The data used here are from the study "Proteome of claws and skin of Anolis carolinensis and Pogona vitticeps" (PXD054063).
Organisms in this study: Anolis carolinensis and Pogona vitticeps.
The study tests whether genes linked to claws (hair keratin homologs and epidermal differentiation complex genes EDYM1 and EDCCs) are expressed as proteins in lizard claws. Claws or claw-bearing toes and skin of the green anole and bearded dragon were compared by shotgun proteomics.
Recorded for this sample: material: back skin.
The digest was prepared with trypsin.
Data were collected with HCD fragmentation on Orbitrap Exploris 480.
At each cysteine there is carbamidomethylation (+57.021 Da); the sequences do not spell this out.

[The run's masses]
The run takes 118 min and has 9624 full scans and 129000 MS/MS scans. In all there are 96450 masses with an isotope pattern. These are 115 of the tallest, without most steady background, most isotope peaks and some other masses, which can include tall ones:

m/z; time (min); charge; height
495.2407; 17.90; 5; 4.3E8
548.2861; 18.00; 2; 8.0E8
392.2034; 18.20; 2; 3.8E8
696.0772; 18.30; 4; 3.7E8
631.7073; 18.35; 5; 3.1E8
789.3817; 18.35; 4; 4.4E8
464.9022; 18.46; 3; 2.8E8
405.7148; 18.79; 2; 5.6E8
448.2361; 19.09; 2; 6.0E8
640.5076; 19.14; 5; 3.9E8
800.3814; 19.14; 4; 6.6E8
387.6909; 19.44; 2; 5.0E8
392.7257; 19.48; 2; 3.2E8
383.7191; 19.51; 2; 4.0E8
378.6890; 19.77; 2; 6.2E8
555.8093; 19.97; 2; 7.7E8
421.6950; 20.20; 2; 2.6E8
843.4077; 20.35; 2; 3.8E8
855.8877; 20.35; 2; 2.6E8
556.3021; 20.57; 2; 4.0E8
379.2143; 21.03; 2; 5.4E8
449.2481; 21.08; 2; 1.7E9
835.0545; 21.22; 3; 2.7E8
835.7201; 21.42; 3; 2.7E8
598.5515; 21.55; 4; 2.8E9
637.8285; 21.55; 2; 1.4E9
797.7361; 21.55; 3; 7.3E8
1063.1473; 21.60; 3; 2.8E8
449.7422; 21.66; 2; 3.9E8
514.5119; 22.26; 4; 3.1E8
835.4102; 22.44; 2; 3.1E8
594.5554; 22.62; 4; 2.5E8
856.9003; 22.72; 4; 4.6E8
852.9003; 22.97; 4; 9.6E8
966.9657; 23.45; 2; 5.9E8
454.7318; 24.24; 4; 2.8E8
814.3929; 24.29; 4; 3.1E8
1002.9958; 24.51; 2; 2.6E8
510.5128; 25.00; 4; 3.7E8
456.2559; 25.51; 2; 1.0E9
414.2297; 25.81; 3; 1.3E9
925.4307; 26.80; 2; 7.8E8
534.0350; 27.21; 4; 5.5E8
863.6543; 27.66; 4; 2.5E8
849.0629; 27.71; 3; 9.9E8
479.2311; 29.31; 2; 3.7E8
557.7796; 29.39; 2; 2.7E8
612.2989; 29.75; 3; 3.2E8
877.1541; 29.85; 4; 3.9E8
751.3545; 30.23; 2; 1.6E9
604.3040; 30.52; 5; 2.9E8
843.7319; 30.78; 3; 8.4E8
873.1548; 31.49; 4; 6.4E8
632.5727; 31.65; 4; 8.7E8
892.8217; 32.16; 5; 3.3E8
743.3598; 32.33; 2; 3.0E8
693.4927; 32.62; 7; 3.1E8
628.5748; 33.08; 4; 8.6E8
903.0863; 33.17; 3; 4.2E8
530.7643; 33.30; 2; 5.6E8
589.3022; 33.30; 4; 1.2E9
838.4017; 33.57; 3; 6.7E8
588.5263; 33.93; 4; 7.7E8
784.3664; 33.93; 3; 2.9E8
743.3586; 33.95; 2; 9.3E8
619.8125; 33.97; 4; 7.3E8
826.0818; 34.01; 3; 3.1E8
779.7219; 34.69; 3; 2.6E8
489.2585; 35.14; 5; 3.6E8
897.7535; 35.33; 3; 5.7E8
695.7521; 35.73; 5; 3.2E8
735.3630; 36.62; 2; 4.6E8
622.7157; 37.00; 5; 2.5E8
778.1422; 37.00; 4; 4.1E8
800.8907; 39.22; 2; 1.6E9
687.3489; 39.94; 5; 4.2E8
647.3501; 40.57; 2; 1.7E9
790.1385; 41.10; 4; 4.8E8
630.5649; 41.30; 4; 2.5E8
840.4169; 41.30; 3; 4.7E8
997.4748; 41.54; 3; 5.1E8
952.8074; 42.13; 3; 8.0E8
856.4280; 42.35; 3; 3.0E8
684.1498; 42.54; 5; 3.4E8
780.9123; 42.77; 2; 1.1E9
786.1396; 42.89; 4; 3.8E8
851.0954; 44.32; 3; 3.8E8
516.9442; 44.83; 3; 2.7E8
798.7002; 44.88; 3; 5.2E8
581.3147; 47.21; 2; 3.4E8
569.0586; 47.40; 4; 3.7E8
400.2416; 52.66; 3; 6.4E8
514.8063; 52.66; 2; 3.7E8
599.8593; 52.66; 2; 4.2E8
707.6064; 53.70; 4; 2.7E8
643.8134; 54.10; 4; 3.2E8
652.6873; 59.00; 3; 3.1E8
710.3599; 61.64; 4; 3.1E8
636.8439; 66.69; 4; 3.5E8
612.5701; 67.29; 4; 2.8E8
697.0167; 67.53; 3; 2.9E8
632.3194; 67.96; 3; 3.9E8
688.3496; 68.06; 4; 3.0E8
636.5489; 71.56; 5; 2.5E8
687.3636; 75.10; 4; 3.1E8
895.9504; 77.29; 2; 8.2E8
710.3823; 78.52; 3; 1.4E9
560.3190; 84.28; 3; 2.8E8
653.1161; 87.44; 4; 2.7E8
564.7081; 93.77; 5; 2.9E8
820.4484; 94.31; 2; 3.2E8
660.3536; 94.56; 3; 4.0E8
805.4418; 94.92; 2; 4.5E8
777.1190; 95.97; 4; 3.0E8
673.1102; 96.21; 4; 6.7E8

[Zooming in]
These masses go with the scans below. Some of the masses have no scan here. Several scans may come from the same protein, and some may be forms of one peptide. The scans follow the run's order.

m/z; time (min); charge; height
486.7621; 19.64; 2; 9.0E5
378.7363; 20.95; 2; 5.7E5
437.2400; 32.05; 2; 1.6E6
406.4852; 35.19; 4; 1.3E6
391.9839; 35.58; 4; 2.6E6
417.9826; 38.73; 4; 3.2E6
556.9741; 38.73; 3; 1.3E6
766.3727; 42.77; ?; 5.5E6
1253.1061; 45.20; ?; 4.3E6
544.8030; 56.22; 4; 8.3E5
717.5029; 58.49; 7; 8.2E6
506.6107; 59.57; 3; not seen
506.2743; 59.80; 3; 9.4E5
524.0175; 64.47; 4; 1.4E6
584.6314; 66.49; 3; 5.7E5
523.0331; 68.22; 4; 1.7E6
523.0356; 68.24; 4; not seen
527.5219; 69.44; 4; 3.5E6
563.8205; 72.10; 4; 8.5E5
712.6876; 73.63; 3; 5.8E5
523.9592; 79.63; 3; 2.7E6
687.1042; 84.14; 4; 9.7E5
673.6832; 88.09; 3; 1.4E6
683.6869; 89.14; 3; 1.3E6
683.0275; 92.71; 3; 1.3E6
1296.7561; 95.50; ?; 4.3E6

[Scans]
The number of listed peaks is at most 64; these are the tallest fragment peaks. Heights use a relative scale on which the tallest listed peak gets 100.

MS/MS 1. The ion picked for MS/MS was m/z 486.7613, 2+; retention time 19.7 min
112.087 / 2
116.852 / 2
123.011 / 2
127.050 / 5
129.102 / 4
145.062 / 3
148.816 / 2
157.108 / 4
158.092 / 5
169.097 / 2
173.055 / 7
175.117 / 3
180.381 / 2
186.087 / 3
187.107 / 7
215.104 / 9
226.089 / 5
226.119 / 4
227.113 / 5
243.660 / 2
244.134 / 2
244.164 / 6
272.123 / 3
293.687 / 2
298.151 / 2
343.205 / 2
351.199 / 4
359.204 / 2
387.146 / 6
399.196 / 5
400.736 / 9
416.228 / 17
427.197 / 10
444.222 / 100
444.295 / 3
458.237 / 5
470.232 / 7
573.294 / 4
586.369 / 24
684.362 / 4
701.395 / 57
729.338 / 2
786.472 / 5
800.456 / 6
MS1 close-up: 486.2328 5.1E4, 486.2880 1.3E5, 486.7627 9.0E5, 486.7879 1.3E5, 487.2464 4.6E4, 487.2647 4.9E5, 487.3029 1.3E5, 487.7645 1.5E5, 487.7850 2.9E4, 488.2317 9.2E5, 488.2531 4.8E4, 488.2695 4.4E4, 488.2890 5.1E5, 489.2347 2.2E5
Marked peaks:
m/z 244.164: y2+ +PK
m/z 586.369: y5+ +VSR
m/z 293.687: y5++
m/z 701.395: y6+ +D
m/z 351.199: y6++
m/z 800.456: y7+ +V
m/z 400.736: y7++
m/z 173.055: b2+ +GD
m/z 272.123: b3+ +V
m/z 387.146: b4+ +D
m/z 729.338: b7+ +VSR
m/z 129.102: y1-H2O+
m/z 684.362: y6-NH3+
m/z 145.062: a2+
m/z 343.205: int. VSR
m/z 458.237: int. DVSR
m/z 112.087: imm R-NH3
Best candidate: GDVDVSRPK
Certainty: 95%
Alternatives: none
Protein: Neuroblast differentiation-associated protein AHNAK (AHNAK, A0ABM5F573)

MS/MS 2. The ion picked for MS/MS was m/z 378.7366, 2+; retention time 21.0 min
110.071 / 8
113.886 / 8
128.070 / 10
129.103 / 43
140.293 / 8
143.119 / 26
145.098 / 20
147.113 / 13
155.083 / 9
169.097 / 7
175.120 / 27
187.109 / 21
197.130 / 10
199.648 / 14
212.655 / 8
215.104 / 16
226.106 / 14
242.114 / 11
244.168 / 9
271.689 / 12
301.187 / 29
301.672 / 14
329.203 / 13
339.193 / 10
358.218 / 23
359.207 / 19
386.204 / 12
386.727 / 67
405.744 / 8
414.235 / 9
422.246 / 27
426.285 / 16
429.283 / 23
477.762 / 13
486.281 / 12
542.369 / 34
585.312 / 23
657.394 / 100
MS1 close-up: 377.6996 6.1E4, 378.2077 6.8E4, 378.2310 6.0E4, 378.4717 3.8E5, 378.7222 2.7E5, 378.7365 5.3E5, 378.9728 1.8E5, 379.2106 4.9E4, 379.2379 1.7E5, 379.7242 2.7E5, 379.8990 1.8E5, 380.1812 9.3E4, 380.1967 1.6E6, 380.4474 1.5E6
Marked peaks:
m/z 147.113: y1+ +K
m/z 244.168: y2+ +P
m/z 301.187: y3+ +G
m/z 429.283: y4+ +K
m/z 542.369: y5+ +L
m/z 271.689: y5++
m/z 657.394: y6+ +D
m/z 329.203: y6++
m/z 215.104: b2+ +VD
m/z 129.103: y1-H2O+
m/z 187.109: a2+
m/z 414.235: int. DLKG
Best candidate: VDLKGPK
Certainty: 50%
Alternatives: VDIKGPK - 50%
Mass alone cannot separate the I and L versions.
Protein: Neuroblast differentiation-associated protein AHNAK (AHNAK, A0ABM5F573)

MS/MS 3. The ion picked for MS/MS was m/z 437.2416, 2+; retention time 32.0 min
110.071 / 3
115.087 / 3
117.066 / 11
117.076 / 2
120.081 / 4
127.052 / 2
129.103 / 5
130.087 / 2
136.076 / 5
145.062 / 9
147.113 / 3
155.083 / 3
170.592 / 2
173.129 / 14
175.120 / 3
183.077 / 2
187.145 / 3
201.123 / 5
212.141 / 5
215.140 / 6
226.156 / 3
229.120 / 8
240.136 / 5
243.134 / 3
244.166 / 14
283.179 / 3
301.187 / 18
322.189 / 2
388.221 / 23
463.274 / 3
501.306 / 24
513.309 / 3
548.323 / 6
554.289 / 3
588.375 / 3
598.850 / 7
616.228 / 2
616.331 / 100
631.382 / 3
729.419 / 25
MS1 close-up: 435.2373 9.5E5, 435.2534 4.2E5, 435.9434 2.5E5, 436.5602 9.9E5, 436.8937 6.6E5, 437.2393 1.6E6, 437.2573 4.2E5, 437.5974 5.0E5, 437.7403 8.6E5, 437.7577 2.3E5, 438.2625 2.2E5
Marked peaks:
m/z 147.113: y1+ +K
m/z 244.166: y2+ +P
m/z 301.187: y3+ +G
m/z 388.221: y4+ +S
m/z 501.306: y5+ +I
m/z 616.331: y6+ +D
m/z 729.419: y7+ +I
m/z 145.062: b2+ +GS
m/z 129.103: y1-H2O+
m/z 130.087: y1-NH3+
m/z 226.156: y2-H2O+
m/z 283.179: y3-H2O+
m/z 127.052: b2-H2O+
m/z 240.136: b3-H2O+
m/z 117.066: a2+
m/z 155.083: int. GP
m/z 173.129: int. SI-CO
m/z 201.123: int. SI
m/z 229.120: int. ID
Best candidate: GSIDISGPK
Certainty: 99%
Alternatives: none
Protein: Neuroblast differentiation-associated protein AHNAK (AHNAK, A0ABM5F573)

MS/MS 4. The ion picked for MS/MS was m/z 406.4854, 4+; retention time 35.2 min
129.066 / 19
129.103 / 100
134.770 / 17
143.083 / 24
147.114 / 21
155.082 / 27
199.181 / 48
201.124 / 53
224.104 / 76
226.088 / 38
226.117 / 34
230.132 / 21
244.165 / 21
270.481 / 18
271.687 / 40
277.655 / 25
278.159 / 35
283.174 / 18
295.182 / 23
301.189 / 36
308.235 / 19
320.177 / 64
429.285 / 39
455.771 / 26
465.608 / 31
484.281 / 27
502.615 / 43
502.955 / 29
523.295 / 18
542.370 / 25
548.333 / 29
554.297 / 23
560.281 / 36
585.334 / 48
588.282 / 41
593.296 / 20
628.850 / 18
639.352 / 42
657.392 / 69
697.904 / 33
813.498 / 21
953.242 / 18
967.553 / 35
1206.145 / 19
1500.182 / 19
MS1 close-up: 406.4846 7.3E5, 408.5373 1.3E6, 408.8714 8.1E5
Marked peaks:
m/z 147.114: y1+ +K
m/z 244.165: y2+ +P
m/z 301.189: y3+ +G
m/z 429.285: y4+ +K
m/z 542.370: y5+ +I
m/z 271.687: y5++
m/z 657.392: y6+ +D
m/z 813.498: y8+ +GV
m/z 455.771: y9++ +P
m/z 967.553: y10+ +G
m/z 484.281: y10++
m/z 548.333: y11++ +K
m/z 697.904: y14++ +GEL
m/z 465.608: y14+++
m/z 129.103: y1-H2O+
m/z 320.177: b6-NH3++
m/z 201.124: a2+
Best candidate: VEGELKGPGVDIKGPK
Certainty: 99%
Alternatives: none
Protein: Neuroblast differentiation-associated protein AHNAK (AHNAK, A0ABM5F573)

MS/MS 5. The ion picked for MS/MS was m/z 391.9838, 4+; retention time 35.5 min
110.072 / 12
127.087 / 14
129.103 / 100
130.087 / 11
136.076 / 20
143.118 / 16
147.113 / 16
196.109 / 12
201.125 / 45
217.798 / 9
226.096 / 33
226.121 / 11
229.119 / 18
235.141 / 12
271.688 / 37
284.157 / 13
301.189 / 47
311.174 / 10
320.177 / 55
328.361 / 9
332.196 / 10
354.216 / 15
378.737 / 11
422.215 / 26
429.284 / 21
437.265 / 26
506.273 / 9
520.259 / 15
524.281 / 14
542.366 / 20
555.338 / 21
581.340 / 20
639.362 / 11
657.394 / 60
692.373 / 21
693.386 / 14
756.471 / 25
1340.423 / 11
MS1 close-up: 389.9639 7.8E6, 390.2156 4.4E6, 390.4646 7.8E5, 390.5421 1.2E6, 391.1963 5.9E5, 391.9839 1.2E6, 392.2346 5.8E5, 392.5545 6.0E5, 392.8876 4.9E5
Marked peaks:
m/z 147.113: y1+ +K
m/z 301.189: y3+ +GP
m/z 429.284: y4+ +K
m/z 542.366: y5+ +I
m/z 271.688: y5++
m/z 657.394: y6+ +D
m/z 756.471: y7+ +V
m/z 378.737: y7++
m/z 555.338: y11++
m/z 229.119: b2+ +VE
m/z 129.103: y1-H2O+
m/z 130.087: y1-NH3+
m/z 284.157: y3-NH3+
m/z 201.125: a2+
m/z 226.121: int. GPA
m/z 354.216: int. KGPA
Best candidate: VEGGLKGPAVDIKGPK
Certainty: 99%
Alternatives: none
Protein: Neuroblast differentiation-associated protein AHNAK (AHNAK, A0ABM5F573)

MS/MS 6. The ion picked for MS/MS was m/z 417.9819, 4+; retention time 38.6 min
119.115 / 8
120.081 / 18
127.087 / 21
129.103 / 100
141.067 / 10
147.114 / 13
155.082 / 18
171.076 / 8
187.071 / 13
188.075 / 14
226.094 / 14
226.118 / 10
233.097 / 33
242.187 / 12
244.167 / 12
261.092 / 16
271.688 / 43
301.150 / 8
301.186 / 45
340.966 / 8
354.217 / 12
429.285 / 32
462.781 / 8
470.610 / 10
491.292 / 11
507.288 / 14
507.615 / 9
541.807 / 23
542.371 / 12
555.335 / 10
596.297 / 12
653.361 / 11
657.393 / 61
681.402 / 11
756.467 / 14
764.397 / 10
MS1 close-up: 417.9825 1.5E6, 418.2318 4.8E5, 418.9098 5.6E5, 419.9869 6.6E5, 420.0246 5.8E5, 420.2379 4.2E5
Marked peaks:
m/z 147.114: y1+ +K
m/z 244.167: y2+ +P
m/z 301.186: y3+ +G
m/z 429.285: y4+ +K
m/z 542.371: y5+ +I
m/z 271.688: y5++
m/z 657.393: y6+ +D
m/z 756.467: y7+ +V
m/z 462.781: y9++ +PA
m/z 491.292: y10++ +G
m/z 555.335: y11++ +K
m/z 261.092: b2+ +ME
m/z 129.103: y1-H2O+
m/z 233.097: a2+
m/z 127.087: int. GP-CO
m/z 155.082: int. GP
m/z 187.071: int. EG
m/z 226.118: int. GPA
m/z 242.187: int. LK
m/z 354.217: int. KGPA
Best candidate: MEGELKGPAVDIKGPK
Certainty: 99%
Alternatives: none
Protein: Neuroblast differentiation-associated protein AHNAK (AHNAK, A0ABM5F573)

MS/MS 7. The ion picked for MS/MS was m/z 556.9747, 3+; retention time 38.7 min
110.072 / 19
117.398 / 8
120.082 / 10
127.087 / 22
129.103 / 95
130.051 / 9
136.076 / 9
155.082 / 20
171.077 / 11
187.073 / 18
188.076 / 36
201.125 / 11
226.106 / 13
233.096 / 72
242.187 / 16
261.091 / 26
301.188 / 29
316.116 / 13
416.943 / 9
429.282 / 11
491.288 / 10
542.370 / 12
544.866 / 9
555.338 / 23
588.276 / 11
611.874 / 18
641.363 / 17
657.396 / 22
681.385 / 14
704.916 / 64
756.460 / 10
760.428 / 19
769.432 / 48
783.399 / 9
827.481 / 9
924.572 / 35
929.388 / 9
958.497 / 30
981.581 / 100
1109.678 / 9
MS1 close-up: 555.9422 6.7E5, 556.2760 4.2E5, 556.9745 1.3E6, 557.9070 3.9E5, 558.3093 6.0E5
The same neutral mass as scan 6, in a different charge state and at about the same time. Shared peaks include that scan's b2+, y3+, y4+, y5+, y6+, y7+, y10++ and y11++.
Marked peaks:
m/z 301.188: y3+ +GPK
m/z 429.282: y4+ +K
m/z 542.370: y5+ +I
m/z 657.396: y6+ +D
m/z 756.460: y7+ +V
m/z 981.581: y10+ +GPA
m/z 491.288: y10++
m/z 1109.678: y11+ +K
m/z 555.338: y11++
m/z 611.874: y12++ +L
m/z 704.916: y14++ +GE
m/z 769.432: y15++ +E
m/z 261.091: b2+ +ME
m/z 129.103: y1-H2O+
m/z 760.428: y15-H2O++
m/z 233.096: a2+
m/z 127.087: int. GP-CO
m/z 155.082: int. GP
m/z 187.073: int. EG
m/z 242.187: int. LK
m/z 316.116: int. EGE
Best candidate: MEGELKGPAVDIKGPK
Certainty: 99%
Alternatives: none
Protein: Neuroblast differentiation-associated protein AHNAK (AHNAK, A0ABM5F573)

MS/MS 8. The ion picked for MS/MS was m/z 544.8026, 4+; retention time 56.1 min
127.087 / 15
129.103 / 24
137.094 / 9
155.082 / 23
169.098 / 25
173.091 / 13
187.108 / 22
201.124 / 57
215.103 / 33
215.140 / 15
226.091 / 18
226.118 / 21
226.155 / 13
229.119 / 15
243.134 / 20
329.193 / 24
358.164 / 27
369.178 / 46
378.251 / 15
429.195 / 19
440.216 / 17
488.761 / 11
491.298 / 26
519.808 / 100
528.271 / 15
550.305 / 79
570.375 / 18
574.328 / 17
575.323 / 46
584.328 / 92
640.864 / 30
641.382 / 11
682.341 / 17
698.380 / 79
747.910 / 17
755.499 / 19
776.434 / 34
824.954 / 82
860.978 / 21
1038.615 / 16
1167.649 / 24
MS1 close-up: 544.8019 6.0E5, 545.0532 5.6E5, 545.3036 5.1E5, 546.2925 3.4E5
Marked peaks:
m/z 329.193: y3+ +GPR
m/z 570.375: y5+ +IK
m/z 755.499: y7+ +GK
m/z 378.251: y7++
m/z 491.298: y9++ +PE
m/z 1038.615: y10+ +G
m/z 519.808: y10++
m/z 1167.649: y11+ +E
m/z 584.328: y11++
m/z 640.864: y12++ +I
m/z 698.380: y13++ +D
m/z 747.910: y14++ +V
m/z 776.434: y15++ +G
m/z 824.954: y16++ +P
m/z 550.305: y16+++
m/z 215.103: b2+ +VD
m/z 528.271: b5+ +IEA
m/z 682.341: b7+ +PG
m/z 575.323: y11-H2O++
m/z 187.108: a2+
m/z 127.087: int. PG-CO
m/z 155.082: int. PG
m/z 169.098: int. AP
m/z 201.124: int. DI-CO
m/z 215.140: int. IE-CO
m/z 226.118: int. APG
m/z 229.119: int. DI
m/z 243.134: int. IE
m/z 358.164: int. DIE
m/z 369.178: int. PGVD
Best candidate: VDIEAPGVDIEGPEGKIKGPR
Certainty: 90%
Alternatives: none
Protein: Neuroblast differentiation-associated protein AHNAK (AHNAK, A0ABM5F573)

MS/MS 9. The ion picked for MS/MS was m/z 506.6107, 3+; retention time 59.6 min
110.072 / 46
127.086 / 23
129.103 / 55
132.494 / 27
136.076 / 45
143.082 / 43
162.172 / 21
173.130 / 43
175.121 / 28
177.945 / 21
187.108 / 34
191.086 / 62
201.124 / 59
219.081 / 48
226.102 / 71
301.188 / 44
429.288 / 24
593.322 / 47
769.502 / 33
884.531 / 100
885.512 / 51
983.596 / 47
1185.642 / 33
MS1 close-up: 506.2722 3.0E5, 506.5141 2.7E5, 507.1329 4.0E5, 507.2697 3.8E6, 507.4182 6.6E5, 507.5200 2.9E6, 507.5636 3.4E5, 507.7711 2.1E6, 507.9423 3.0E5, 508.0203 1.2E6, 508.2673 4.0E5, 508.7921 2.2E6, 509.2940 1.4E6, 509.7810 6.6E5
Marked peaks:
m/z 301.188: y3+ +GPK
m/z 429.288: y4+ +K
m/z 769.502: y7+ +LNL
m/z 884.531: y8+ +D
m/z 983.596: y9+ +V
m/z 1185.642: y11+ +SD
m/z 593.322: y11++
m/z 201.124: b2+ +IS
m/z 129.103: y1-H2O+
m/z 173.130: a2+
m/z 191.086: int. SM-CO
m/z 219.081: int. SM
Best candidate: ISMSDVDLNLKGPK via the M+1 peak
Certainty: 99%
Alternatives: none
Protein: Neuroblast differentiation-associated protein AHNAK (AHNAK, A0ABM5F573)

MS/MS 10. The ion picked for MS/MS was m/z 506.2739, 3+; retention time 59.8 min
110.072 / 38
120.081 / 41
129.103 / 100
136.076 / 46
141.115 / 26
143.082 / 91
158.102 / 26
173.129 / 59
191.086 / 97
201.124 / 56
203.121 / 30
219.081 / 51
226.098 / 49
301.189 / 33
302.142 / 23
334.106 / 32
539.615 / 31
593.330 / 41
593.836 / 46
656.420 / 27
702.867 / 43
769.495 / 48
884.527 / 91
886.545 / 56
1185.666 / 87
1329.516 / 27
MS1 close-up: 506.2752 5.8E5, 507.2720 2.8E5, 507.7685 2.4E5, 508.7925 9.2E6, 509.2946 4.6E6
Marked peaks:
m/z 301.189: y3+ +GPK
m/z 656.420: y6+ +NLK
m/z 769.495: y7+ +L
m/z 884.527: y8+ +D
m/z 1185.666: y11+ +SDV
m/z 593.330: y11++
m/z 201.124: b2+ +IS
m/z 129.103: y1-H2O+
m/z 173.129: a2+
m/z 334.106: int. MSD
m/z 593.836: y11++ iso1
Best candidate: ISMSDVDLNLKGPK
Certainty: 90%
Alternatives: none
Protein: Neuroblast differentiation-associated protein AHNAK (AHNAK, A0ABM5F573)

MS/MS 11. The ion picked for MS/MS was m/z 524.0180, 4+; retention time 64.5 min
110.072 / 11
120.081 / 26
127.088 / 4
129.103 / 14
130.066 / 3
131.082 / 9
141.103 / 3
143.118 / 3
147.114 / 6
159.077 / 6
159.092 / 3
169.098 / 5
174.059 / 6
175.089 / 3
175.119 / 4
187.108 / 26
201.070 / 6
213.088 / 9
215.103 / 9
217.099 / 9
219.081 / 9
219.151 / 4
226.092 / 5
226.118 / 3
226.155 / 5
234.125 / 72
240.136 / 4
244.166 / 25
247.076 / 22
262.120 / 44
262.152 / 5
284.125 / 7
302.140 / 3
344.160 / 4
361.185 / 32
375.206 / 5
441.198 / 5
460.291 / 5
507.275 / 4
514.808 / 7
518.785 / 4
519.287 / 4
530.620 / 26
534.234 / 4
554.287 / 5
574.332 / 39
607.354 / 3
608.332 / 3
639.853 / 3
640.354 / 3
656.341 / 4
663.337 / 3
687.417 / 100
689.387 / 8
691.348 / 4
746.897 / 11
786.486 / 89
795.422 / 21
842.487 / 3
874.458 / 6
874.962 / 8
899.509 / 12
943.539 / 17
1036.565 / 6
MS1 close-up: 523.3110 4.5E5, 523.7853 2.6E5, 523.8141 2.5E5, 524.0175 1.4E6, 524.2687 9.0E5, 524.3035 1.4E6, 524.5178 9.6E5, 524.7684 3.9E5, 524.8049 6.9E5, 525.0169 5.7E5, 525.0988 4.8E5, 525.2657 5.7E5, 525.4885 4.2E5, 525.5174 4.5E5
Marked peaks:
m/z 147.114: y1+ +K
m/z 244.166: y2+ +P
m/z 375.206: y3+ +M
m/z 842.487: y7+
m/z 899.509: y8+ +G
m/z 1036.565: y9+ +H
m/z 518.785: y9++
m/z 639.853: y11++ +EL
m/z 689.387: y12++ +V
m/z 746.897: y13++ +D
m/z 795.422: y14++ +P
m/z 530.620: y14+++
m/z 874.458: y16++ +SA
m/z 247.076: b2+ +MD
m/z 129.103: y1-H2O+
m/z 226.155: y2-H2O+
m/z 219.081: a2+
m/z 284.125: int. APD
m/z 441.198: int. PDVE
m/z 554.287: int. PDVEL
m/z 691.348: int. PDVELH
m/z 110.072: imm H
m/z 519.287: y9++ iso1
m/z 640.354: y11++ iso1
m/z 874.962: y16++ iso1
Best candidate: MDVSAPDVELHGPELKMPK
Certainty: 99%
Alternatives: none
Protein: Neuroblast differentiation-associated protein AHNAK (AHNAK, A0ABM5F573)

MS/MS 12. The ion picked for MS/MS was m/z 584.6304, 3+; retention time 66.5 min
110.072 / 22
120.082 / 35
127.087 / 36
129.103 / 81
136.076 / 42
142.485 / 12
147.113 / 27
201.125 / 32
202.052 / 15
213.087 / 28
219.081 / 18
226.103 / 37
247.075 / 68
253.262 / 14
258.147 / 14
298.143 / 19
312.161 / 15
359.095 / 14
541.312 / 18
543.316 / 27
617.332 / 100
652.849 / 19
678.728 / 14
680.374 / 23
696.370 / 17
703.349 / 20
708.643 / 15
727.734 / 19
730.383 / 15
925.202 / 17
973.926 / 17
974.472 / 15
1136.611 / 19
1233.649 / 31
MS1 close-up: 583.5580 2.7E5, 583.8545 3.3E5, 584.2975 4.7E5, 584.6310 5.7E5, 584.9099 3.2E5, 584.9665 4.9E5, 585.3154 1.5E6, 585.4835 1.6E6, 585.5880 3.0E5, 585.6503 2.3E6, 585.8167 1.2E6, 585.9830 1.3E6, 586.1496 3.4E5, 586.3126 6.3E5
Marked peaks:
m/z 147.113: y1+ +K
m/z 543.316: y5+
m/z 680.374: y6+ +H
m/z 1136.611: y10+
m/z 1233.649: y11+ +P
m/z 617.332: y11++
m/z 652.849: y12++ +A
m/z 696.370: y13++ +S
m/z 247.075: b2+ +MD
m/z 129.103: y1-H2O+
m/z 219.081: a2+
m/z 201.125: int. IS
m/z 213.087: int. PD
m/z 110.072: imm H
Best candidate: MDISAPDVELHGPELK via the M+1 peak
Certainty: 99%
Alternatives: none
Protein: Neuroblast differentiation-associated protein AHNAK (AHNAK, A0ABM5F573)

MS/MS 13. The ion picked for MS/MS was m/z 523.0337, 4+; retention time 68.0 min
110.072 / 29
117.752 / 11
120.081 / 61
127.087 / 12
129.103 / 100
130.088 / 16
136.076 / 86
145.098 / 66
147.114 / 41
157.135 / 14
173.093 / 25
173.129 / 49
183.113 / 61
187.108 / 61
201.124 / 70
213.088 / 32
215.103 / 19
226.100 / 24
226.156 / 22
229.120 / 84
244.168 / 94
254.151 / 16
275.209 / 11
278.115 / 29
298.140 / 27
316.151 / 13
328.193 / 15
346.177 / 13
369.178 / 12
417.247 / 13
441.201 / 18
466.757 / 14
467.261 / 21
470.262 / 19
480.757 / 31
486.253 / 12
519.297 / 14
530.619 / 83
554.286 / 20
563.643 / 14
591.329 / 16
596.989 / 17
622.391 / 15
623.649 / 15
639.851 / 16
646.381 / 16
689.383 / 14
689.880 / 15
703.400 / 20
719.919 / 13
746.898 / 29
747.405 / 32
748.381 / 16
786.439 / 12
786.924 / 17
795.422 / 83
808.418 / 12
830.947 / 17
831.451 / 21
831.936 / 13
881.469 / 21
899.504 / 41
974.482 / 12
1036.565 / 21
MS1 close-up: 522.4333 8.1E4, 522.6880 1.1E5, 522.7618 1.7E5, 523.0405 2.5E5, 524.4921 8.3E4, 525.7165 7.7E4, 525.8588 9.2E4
Marked peaks:
m/z 147.114: y1+ +K
m/z 244.168: y2+ +P
m/z 899.504: y8+
m/z 1036.565: y9+ +H
m/z 639.851: y11++ +EL
m/z 689.383: y12++ +V
m/z 746.898: y13++ +D
m/z 795.422: y14++ +P
m/z 530.619: y14+++
m/z 830.947: y15++ +A
m/z 881.469: y16++ +T
m/z 229.120: b2+ +LD
m/z 328.193: b3+ +V
m/z 129.103: y1-H2O+
m/z 130.088: y1-NH3+
m/z 226.156: y2-H2O+
m/z 786.924: y14-NH3++
m/z 201.124: a2+
m/z 298.140: int. DVT-H2O
m/z 316.151: int. DVT
m/z 441.201: int. PDVE
m/z 554.286: int. PDVEL
m/z 110.072: imm H
m/z 689.880: y12++ iso1
m/z 747.405: y13++ iso1
m/z 831.451: y15++ iso1
Best candidate: LDVTAPDVELHGPELKMPK
Certainty: 99%
Alternatives: none
Protein: Neuroblast differentiation-associated protein AHNAK (AHNAK, A0ABM5F573)

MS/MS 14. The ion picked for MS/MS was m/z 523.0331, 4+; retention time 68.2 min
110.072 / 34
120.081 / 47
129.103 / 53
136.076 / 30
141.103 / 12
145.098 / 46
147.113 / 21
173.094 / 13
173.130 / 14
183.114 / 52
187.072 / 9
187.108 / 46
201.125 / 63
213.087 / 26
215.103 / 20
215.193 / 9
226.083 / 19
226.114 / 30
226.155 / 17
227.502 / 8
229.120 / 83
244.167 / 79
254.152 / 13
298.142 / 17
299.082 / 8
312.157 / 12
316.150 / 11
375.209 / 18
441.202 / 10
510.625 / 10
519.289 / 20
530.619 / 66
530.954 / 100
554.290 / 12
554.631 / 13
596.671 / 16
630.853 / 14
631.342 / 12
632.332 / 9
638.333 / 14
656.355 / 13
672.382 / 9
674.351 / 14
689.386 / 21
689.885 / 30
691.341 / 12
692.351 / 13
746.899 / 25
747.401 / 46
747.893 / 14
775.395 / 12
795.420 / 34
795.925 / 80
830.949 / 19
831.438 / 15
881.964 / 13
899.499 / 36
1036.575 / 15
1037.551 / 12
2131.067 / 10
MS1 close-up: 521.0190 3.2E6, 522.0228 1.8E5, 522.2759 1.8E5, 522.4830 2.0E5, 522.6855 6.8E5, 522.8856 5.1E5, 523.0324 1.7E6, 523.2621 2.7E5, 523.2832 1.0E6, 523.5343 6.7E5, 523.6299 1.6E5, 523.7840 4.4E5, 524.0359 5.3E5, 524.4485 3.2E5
Same precursor as scan 13 and at about the same time. Recurring here: scan 13's y2+, y8+, y9+, y12++, y13++, y14++, y14+++ and y15++.
Marked peaks:
m/z 147.113: y1+ +K
m/z 244.167: y2+ +P
m/z 375.209: y3+ +M
m/z 899.499: y8+
m/z 1036.575: y9+ +H
m/z 689.386: y12++ +VEL
m/z 746.899: y13++ +D
m/z 795.420: y14++ +P
m/z 530.619: y14+++
m/z 830.949: y15++ +A
m/z 229.120: b2+ +LD
m/z 129.103: y1-H2O+
m/z 226.155: y2-H2O+
m/z 630.853: y11-H2O++
m/z 631.342: y11-NH3++
m/z 201.125: a2+
m/z 298.142: int. DVT-H2O
m/z 312.157: int. PDV
m/z 316.150: int. DVT
m/z 441.202: int. PDVE
m/z 691.341: int. PDVELH
m/z 110.072: imm H
m/z 530.954: y14+++ iso1
m/z 689.885: y12++ iso1
Best candidate: LDVTAPDVELHGPELKMPK
Certainty: 99%
Alternatives: none
Protein: Neuroblast differentiation-associated protein AHNAK (AHNAK, A0ABM5F573)

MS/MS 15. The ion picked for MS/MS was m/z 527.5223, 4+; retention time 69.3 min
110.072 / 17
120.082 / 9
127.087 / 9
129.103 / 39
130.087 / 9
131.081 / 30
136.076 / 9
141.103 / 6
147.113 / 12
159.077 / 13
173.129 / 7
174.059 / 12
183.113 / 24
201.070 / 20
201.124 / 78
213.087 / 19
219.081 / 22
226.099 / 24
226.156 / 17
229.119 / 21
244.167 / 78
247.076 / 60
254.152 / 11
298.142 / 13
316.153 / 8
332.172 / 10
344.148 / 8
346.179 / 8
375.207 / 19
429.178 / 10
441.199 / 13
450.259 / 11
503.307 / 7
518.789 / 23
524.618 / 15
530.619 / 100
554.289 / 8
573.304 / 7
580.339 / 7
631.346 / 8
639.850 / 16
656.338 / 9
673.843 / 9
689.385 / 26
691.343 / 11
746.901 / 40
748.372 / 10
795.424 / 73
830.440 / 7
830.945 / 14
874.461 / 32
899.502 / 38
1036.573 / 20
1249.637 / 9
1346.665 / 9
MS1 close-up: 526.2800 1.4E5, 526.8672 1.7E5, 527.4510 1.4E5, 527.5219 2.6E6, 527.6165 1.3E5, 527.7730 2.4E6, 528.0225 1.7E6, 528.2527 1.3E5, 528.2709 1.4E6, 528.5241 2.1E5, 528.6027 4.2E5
Marked peaks:
m/z 147.113: y1+ +K
m/z 244.167: y2+ +P
m/z 375.207: y3+ +M
m/z 503.307: y4+ +K
m/z 899.502: y8+
m/z 450.259: y8++
m/z 1036.573: y9+ +H
m/z 518.789: y9++
m/z 639.850: y11++ +EL
m/z 689.385: y12++ +V
m/z 746.901: y13++ +D
m/z 795.424: y14++ +P
m/z 530.619: y14+++
m/z 830.945: y15++ +A
m/z 554.289: y15+++
m/z 874.461: y16++ +S
m/z 247.076: b2+ +MD
m/z 129.103: y1-H2O+
m/z 130.087: y1-NH3+
m/z 226.156: y2-H2O+
m/z 631.346: y11-NH3++
m/z 429.178: b4-H2O+
m/z 219.081: a2+
m/z 131.081: int. SA-CO
m/z 159.077: int. SA
m/z 173.129: int. IS-CO
m/z 183.113: int. IS-H2O
m/z 201.124: int. IS
m/z 213.087: int. PD
m/z 229.119: int. DI
m/z 298.142: int. DIS-H2O
m/z 316.153: int. DIS
m/z 344.148: int. DVE
m/z 441.199: int. PDVE
m/z 691.343: int. PDVELH
m/z 110.072: imm H
Best candidate: MDISAPDVELHGPELKMPK
Certainty: 99%
Alternatives: none
Protein: Neuroblast differentiation-associated protein AHNAK (AHNAK, A0ABM5F573)

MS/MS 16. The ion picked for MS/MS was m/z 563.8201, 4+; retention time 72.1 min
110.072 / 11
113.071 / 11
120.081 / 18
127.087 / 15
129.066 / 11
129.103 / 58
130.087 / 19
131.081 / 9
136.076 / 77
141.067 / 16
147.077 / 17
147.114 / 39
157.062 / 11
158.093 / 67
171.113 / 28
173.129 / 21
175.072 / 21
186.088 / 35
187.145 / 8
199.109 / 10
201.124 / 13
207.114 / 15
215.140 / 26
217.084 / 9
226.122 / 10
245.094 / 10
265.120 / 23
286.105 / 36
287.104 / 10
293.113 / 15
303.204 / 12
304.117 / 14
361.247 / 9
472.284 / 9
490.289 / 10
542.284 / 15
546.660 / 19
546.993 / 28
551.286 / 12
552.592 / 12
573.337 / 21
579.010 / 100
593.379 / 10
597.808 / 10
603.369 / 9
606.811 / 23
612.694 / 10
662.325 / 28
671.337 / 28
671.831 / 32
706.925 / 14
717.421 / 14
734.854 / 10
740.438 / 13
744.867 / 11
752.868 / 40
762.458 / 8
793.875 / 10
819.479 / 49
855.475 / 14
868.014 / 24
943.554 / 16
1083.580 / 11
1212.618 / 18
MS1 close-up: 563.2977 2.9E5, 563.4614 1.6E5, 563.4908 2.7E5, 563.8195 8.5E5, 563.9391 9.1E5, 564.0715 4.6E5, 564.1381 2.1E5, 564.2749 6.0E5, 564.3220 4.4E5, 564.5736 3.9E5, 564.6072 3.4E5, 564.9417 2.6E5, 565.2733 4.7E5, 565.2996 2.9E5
Marked peaks:
m/z 147.114: y1+ +K
m/z 303.204: y3+ +GV
m/z 943.554: y9+
m/z 472.284: y9++
m/z 706.925: y13++
m/z 819.479: y15++ +PQ
m/z 546.660: y15+++
m/z 868.014: y16++ +P
m/z 579.010: y16+++
m/z 612.694: y17+++ +T
m/z 175.072: b2+ +SS
m/z 304.117: b3+ +E
m/z 129.103: y1-H2O+
m/z 130.087: y1-NH3+
m/z 157.062: b2-H2O+
m/z 286.105: b3-H2O+
m/z 147.077: a2+
m/z 551.286: int. PPQID
m/z 546.993: y15+++ iso1
Best candidate: SSEITPPQIDIKGLNLKDGVK
Certainty: 90%
Alternatives: none
Protein: Neuroblast differentiation-associated protein AHNAK (AHNAK, A0ABM5F573)

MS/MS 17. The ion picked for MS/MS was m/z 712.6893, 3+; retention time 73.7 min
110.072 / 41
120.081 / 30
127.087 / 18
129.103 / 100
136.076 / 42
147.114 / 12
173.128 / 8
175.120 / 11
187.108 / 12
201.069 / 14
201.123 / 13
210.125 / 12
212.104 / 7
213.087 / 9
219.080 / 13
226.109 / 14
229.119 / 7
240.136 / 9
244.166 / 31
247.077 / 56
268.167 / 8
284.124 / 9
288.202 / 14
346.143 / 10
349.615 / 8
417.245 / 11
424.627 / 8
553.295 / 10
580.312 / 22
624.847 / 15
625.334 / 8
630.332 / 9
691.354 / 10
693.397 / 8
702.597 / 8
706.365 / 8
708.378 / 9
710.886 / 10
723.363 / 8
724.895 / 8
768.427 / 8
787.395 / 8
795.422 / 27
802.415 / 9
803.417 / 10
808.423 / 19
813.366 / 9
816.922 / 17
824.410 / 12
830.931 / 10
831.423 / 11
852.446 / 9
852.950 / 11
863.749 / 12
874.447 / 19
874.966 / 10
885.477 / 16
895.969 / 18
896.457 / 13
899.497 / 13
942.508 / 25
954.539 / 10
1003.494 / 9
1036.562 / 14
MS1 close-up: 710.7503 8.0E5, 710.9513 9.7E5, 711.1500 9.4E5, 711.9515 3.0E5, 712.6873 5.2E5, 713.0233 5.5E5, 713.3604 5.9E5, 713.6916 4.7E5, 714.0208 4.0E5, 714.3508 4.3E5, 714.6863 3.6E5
Compared with scan 11, this peptide measures about 43.00 Da heavier. Recurring here: scan 11's b2+, y1+ and y2+. Moved by the same mass, divided by the ion's charge: scan 11's y7+ to 885.477, y8+ to 942.508, y12++ to 710.886, y14++ to 816.922, y16++ to 895.969.
Marked peaks:
m/z 147.114: y1+ +K
m/z 244.166: y2+ +P
m/z 885.477: y7+
m/z 942.508: y8+ +G
m/z 710.886: y12++
m/z 816.922: y14++ +PD
m/z 852.446: y15++ +A
m/z 895.969: y16++ +S
m/z 247.077: b2+ +MD
m/z 346.143: b3+ +V
m/z 129.103: y1-H2O+
m/z 808.423: y14-NH3++
m/z 219.080: a2+
m/z 284.124: int. APD
m/z 110.072: imm H
m/z 852.950: y15++ iso1
Best candidate: MDVSAPDVELHGPELK(carb)MPK
Certainty: 70%
Alternatives: none
Protein: Neuroblast differentiation-associated protein AHNAK (AHNAK, A0ABM5F573), if the peptide is right

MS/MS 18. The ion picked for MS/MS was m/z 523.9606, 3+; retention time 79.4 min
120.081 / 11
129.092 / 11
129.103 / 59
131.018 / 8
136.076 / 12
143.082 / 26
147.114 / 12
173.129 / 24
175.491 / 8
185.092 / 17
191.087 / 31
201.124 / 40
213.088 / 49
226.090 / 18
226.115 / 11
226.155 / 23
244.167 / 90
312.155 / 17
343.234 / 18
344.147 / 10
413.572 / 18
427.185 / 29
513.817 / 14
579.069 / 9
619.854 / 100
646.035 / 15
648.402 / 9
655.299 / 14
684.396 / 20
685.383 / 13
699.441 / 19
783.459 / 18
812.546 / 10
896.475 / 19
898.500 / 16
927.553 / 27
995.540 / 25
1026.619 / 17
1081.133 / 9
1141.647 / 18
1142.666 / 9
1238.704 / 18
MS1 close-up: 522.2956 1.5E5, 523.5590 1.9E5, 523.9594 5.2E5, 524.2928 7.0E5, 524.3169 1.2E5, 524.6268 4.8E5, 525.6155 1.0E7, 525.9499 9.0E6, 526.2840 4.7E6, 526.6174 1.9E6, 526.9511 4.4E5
Marked peaks:
m/z 147.114: y1+ +K
m/z 244.167: y2+ +P
m/z 343.234: y3+ +V
m/z 699.441: y6+ +DLK
m/z 927.553: y8+ +DL
m/z 1026.619: y9+ +V
m/z 513.817: y9++
m/z 1141.647: y10+ +D
m/z 1238.704: y11+ +P
m/z 619.854: y11++
m/z 413.572: y11+++
m/z 201.124: b2+ +IS
m/z 129.103: y1-H2O+
m/z 226.155: y2-H2O+
m/z 173.129: a2+
m/z 185.092: int. PD-CO
m/z 213.088: int. PD
m/z 312.155: int. PDV
m/z 344.147: int. DLD
m/z 427.185: int. PDVD
m/z 655.299: int. PDVDLD
Best candidate: ISMPDVDLDLKVPK
Certainty: 99%
Alternatives: none
Protein: Neuroblast differentiation-associated protein AHNAK (AHNAK, A0ABM5F573)

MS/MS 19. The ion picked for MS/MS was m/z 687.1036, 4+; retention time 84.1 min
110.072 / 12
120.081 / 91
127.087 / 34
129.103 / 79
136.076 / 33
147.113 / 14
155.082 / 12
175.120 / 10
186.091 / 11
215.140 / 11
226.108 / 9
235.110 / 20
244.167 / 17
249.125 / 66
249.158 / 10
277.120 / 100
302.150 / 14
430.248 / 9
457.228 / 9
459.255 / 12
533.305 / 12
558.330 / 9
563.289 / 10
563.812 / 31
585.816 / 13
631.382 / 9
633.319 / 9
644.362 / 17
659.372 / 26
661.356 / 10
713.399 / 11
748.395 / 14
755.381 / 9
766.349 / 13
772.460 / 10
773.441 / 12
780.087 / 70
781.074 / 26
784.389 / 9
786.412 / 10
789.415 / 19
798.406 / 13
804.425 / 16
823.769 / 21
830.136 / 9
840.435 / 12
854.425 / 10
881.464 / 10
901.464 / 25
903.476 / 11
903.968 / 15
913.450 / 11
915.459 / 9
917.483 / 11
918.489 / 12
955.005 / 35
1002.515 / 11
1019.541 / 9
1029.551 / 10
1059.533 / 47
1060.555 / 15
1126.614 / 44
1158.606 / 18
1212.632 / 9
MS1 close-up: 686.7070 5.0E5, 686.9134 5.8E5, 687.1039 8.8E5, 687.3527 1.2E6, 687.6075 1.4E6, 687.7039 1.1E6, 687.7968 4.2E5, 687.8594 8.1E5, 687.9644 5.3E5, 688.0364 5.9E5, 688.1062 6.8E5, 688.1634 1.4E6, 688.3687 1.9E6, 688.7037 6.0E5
Marked peaks:
m/z 147.113: y1+ +K
m/z 244.167: y2+ +P
m/z 901.464: y9+
m/z 1029.551: y10+ +K
m/z 1126.614: y11+ +P
m/z 563.812: y11++
m/z 713.399: y14++ +VSL
m/z 955.005: y19++
m/z 780.087: y23+++
m/z 823.769: y24+++ +M
m/z 277.120: b2+ +FE
m/z 129.103: y1-H2O+
m/z 917.483: y18-H2O++
m/z 249.125: a2+
m/z 127.087: int. PG-CO
m/z 155.082: int. PG
m/z 302.150: int. PGF
m/z 430.248: int. PGFK
m/z 120.081: imm F
Best candidate: FEMPGFKGPDVDVSLPKGDLEVSGPK
Certainty: 90%
Alternatives: none
Protein: Neuroblast differentiation-associated protein AHNAK (AHNAK, A0ABM5F573)

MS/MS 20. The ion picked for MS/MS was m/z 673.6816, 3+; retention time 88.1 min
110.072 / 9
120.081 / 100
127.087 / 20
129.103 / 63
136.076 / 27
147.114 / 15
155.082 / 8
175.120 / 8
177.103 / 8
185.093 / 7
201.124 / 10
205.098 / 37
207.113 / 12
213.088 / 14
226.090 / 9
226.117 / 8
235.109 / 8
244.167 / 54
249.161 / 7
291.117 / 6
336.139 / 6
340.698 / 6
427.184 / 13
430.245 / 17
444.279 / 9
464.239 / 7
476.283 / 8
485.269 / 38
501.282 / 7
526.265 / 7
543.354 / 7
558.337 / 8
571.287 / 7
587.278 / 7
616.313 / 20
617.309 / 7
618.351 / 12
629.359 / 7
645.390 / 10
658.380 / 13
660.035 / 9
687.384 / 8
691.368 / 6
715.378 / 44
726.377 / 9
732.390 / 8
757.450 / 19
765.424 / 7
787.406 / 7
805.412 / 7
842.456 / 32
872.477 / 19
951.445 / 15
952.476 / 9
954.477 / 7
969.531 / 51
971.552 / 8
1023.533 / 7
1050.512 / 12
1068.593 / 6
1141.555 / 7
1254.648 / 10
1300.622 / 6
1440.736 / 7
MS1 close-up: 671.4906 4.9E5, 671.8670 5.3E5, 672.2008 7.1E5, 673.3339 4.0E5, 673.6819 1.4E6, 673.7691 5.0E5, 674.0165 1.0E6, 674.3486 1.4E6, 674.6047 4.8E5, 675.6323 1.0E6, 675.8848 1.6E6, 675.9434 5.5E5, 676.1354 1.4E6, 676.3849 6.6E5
Marked peaks:
m/z 147.114: y1+ +K
m/z 244.167: y2+ +P
m/z 444.279: y4+ +SL
m/z 543.354: y5+ +V
m/z 658.380: y6+ +D
m/z 757.450: y7+ +V
m/z 872.477: y8+ +D
m/z 969.531: y9+ +P
m/z 485.269: y9++
m/z 1068.593: y10+ +V
m/z 765.424: y14++
m/z 842.456: y16++ +PG
m/z 205.098: b2+ +FG
m/z 336.139: b3+ +M
m/z 951.445: b9+
m/z 1050.512: b10+ +V
m/z 129.103: y1-H2O+
m/z 177.103: a2+
m/z 127.087: int. PG-CO
m/z 155.082: int. PG
m/z 185.093: int. PD-CO
m/z 201.124: int. SL
m/z 213.088: int. PD
m/z 427.184: int. DVPD
m/z 430.245: int. PGFK
m/z 501.282: int. PGFKA
m/z 616.313: int. PGFKAD
m/z 120.081: imm F
Best candidate: FGMPGFKADVPDVDVSLPK
Certainty: 99%
Alternatives: none
Protein: Neuroblast differentiation-associated protein AHNAK (AHNAK, A0ABM5F573)

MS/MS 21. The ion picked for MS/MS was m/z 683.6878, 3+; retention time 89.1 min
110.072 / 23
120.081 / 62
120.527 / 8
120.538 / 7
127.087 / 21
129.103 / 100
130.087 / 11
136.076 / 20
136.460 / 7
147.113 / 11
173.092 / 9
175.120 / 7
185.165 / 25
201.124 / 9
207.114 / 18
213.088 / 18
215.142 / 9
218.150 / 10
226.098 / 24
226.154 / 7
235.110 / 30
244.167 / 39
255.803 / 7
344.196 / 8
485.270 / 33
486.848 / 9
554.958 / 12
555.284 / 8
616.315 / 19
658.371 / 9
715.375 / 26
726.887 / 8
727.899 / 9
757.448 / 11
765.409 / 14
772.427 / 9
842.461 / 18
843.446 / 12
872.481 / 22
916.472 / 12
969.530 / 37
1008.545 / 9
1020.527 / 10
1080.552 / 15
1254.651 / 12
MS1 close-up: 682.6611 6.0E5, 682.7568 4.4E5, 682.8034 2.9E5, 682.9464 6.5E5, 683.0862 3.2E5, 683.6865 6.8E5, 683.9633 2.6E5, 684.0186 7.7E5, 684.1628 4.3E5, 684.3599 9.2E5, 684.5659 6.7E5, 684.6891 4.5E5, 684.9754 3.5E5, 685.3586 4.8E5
Marked peaks:
m/z 147.113: y1+ +K
m/z 244.167: y2+ +P
m/z 658.371: y6+
m/z 757.448: y7+ +V
m/z 872.481: y8+ +D
m/z 969.530: y9+ +P
m/z 485.270: y9++
m/z 1254.651: y12+ +ADV
m/z 765.409: y14++ +FK
m/z 842.461: y16++ +PG
m/z 235.110: b2+ +FS
m/z 129.103: y1-H2O+
m/z 130.087: y1-NH3+
m/z 226.154: y2-H2O+
m/z 207.114: a2+
m/z 201.124: int. SL
m/z 213.088: int. PD
m/z 616.315: int. PGFKAD
m/z 120.081: imm F
Best candidate: FSMPGFKADVPDVDVSLPK
Certainty: 99%
Alternatives: none
Protein: Neuroblast differentiation-associated protein AHNAK (AHNAK, A0ABM5F573)

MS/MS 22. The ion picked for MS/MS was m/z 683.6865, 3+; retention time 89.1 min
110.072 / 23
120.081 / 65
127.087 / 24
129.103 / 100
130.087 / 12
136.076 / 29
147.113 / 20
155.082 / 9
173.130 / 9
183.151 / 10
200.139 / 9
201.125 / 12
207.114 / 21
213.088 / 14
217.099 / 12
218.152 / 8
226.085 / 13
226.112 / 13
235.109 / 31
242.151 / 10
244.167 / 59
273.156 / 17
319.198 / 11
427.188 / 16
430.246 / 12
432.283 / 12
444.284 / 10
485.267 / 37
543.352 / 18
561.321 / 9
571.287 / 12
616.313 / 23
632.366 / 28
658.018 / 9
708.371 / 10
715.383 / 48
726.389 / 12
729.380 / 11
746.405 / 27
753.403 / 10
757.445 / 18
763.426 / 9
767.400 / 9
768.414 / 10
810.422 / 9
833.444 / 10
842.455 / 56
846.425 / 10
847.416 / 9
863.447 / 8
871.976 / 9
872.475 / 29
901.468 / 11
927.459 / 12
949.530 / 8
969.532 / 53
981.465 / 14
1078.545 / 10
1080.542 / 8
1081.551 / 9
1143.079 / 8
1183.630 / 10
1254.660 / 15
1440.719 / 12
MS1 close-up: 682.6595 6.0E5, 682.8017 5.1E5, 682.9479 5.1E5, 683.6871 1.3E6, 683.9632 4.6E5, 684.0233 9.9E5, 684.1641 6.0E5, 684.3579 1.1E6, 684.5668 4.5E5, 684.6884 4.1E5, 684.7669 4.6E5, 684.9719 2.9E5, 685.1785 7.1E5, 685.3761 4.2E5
The same precursor as scan 21 and at about the same time. Recurring here: scan 21's y1+, y2+, y7+, y8+, y9+, y9++, y12+ and y16++.
Marked peaks:
m/z 147.113: y1+ +K
m/z 244.167: y2+ +P
m/z 444.284: y4+ +SL
m/z 543.352: y5+ +V
m/z 757.445: y7+ +VD
m/z 872.475: y8+ +D
m/z 969.532: y9+ +P
m/z 485.267: y9++
m/z 1183.630: y11+ +DV
m/z 1254.660: y12+ +A
m/z 842.455: y16++
m/z 235.109: b2+ +FS
m/z 981.465: b9+
m/z 129.103: y1-H2O+
m/z 130.087: y1-NH3+
m/z 833.444: y16-H2O++
m/z 217.099: b2-H2O+
m/z 207.114: a2+
m/z 127.087: int. PG-CO
m/z 155.082: int. PG
m/z 173.130: int. SL-CO
m/z 200.139: int. KA
m/z 201.125: int. SL
m/z 213.088: int. PD
m/z 430.246: int. PGFK
m/z 616.313: int. PGFKAD
m/z 120.081: imm F
Best candidate: FSMPGFKADVPDVDVSLPK
Certainty: 99%
Alternatives: none
Protein: Neuroblast differentiation-associated protein AHNAK (AHNAK, A0ABM5F573)

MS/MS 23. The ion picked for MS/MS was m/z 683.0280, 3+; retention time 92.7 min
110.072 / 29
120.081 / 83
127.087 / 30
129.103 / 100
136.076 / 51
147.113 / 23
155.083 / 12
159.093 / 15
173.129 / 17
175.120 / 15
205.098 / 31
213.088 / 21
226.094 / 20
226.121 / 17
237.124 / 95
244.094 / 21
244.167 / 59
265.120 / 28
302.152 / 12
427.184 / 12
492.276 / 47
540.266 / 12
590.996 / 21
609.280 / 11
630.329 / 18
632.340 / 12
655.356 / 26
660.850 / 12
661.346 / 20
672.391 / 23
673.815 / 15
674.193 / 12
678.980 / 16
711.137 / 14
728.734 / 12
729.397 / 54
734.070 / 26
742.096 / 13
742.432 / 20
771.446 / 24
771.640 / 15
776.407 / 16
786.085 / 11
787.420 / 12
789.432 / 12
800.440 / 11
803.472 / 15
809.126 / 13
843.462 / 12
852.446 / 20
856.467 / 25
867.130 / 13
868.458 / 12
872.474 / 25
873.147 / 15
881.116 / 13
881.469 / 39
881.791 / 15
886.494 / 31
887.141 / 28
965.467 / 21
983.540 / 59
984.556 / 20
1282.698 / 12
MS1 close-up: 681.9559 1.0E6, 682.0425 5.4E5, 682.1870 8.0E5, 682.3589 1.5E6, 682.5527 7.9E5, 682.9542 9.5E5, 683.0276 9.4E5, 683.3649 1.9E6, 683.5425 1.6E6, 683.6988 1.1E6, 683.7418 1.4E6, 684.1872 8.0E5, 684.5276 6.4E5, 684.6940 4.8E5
Marked peaks:
m/z 147.113: y1+ +K
m/z 244.167: y2+ +P
m/z 672.391: y6+
m/z 886.494: y8+ +DV
m/z 983.540: y9+ +P
m/z 492.276: y9++
m/z 1282.698: y12+ +AEV
m/z 856.467: y16++
m/z 205.098: b2+ +FG
m/z 965.467: b9+
m/z 129.103: y1-H2O+
m/z 655.356: y6-NH3+
m/z 302.152: int. PGF
m/z 427.184: int. PDVD
m/z 540.266: int. PDVDI
m/z 630.329: int. PGFKAE
m/z 120.081: imm F
Best candidate: FGMPGFKAEVPDVDISLPK
Certainty: 98%
Alternatives: none
Protein: Neuroblast differentiation-associated protein AHNAK (AHNAK, A0ABM5F573)

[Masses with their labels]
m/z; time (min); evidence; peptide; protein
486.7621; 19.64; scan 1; GDVDVSRPK; AHNAK
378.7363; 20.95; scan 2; VDLKGPK (I or L uncertain); AHNAK
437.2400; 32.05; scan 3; GSIDISGPK; AHNAK
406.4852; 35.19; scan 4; VEGELKGPGVDIKGPK; AHNAK
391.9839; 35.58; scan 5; VEGGLKGPAVDIKGPK; AHNAK
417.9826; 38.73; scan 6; MEGELKGPAVDIKGPK; AHNAK
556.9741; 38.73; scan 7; MEGELKGPAVDIKGPK; AHNAK
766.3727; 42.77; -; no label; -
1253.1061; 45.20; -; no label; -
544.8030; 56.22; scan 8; VDIEAPGVDIEGPEGKIKGPR; AHNAK
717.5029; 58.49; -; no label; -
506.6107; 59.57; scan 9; ISMSDVDLNLKGPK via the M+1 peak; AHNAK
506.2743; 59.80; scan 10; ISMSDVDLNLKGPK; AHNAK
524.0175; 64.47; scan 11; MDVSAPDVELHGPELKMPK; AHNAK
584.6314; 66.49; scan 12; MDISAPDVELHGPELK via the M+1 peak; AHNAK
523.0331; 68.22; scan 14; LDVTAPDVELHGPELKMPK; AHNAK
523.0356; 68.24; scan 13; LDVTAPDVELHGPELKMPK; AHNAK
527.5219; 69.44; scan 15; MDISAPDVELHGPELKMPK; AHNAK
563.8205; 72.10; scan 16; SSEITPPQIDIKGLNLKDGVK; AHNAK
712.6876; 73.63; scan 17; MDVSAPDVELHGPELK(carb)MPK (uncertain); AHNAK, if the peptide is right
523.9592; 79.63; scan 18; ISMPDVDLDLKVPK; AHNAK
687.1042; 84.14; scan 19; FEMPGFKGPDVDVSLPKGDLEVSGPK; AHNAK
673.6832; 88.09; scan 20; FGMPGFKADVPDVDVSLPK; AHNAK
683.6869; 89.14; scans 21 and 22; FSMPGFKADVPDVDVSLPK; AHNAK
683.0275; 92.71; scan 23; FGMPGFKAEVPDVDISLPK; AHNAK
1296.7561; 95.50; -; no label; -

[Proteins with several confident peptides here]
- Scans 1, 2, 3, 4, 5, 6, 7, 8, 9, 10, 11, 12, 13, 14, 15, 16, 18, 19, 20, 21, 22 and 23: 18 peptides of Neuroblast differentiation-associated protein AHNAK (AHNAK, A0ABM5F573). These scans cover residues 361-381, 392-398, 478-491, 638-672, 764-779, 804-822, 1081-1099, 1231-1258, 1317-1351, 1357-1375, 1385-1405, 1434-1442, 1492-1505 and 1559-1584 of its 5616 residues. Scan 17 may belong here too.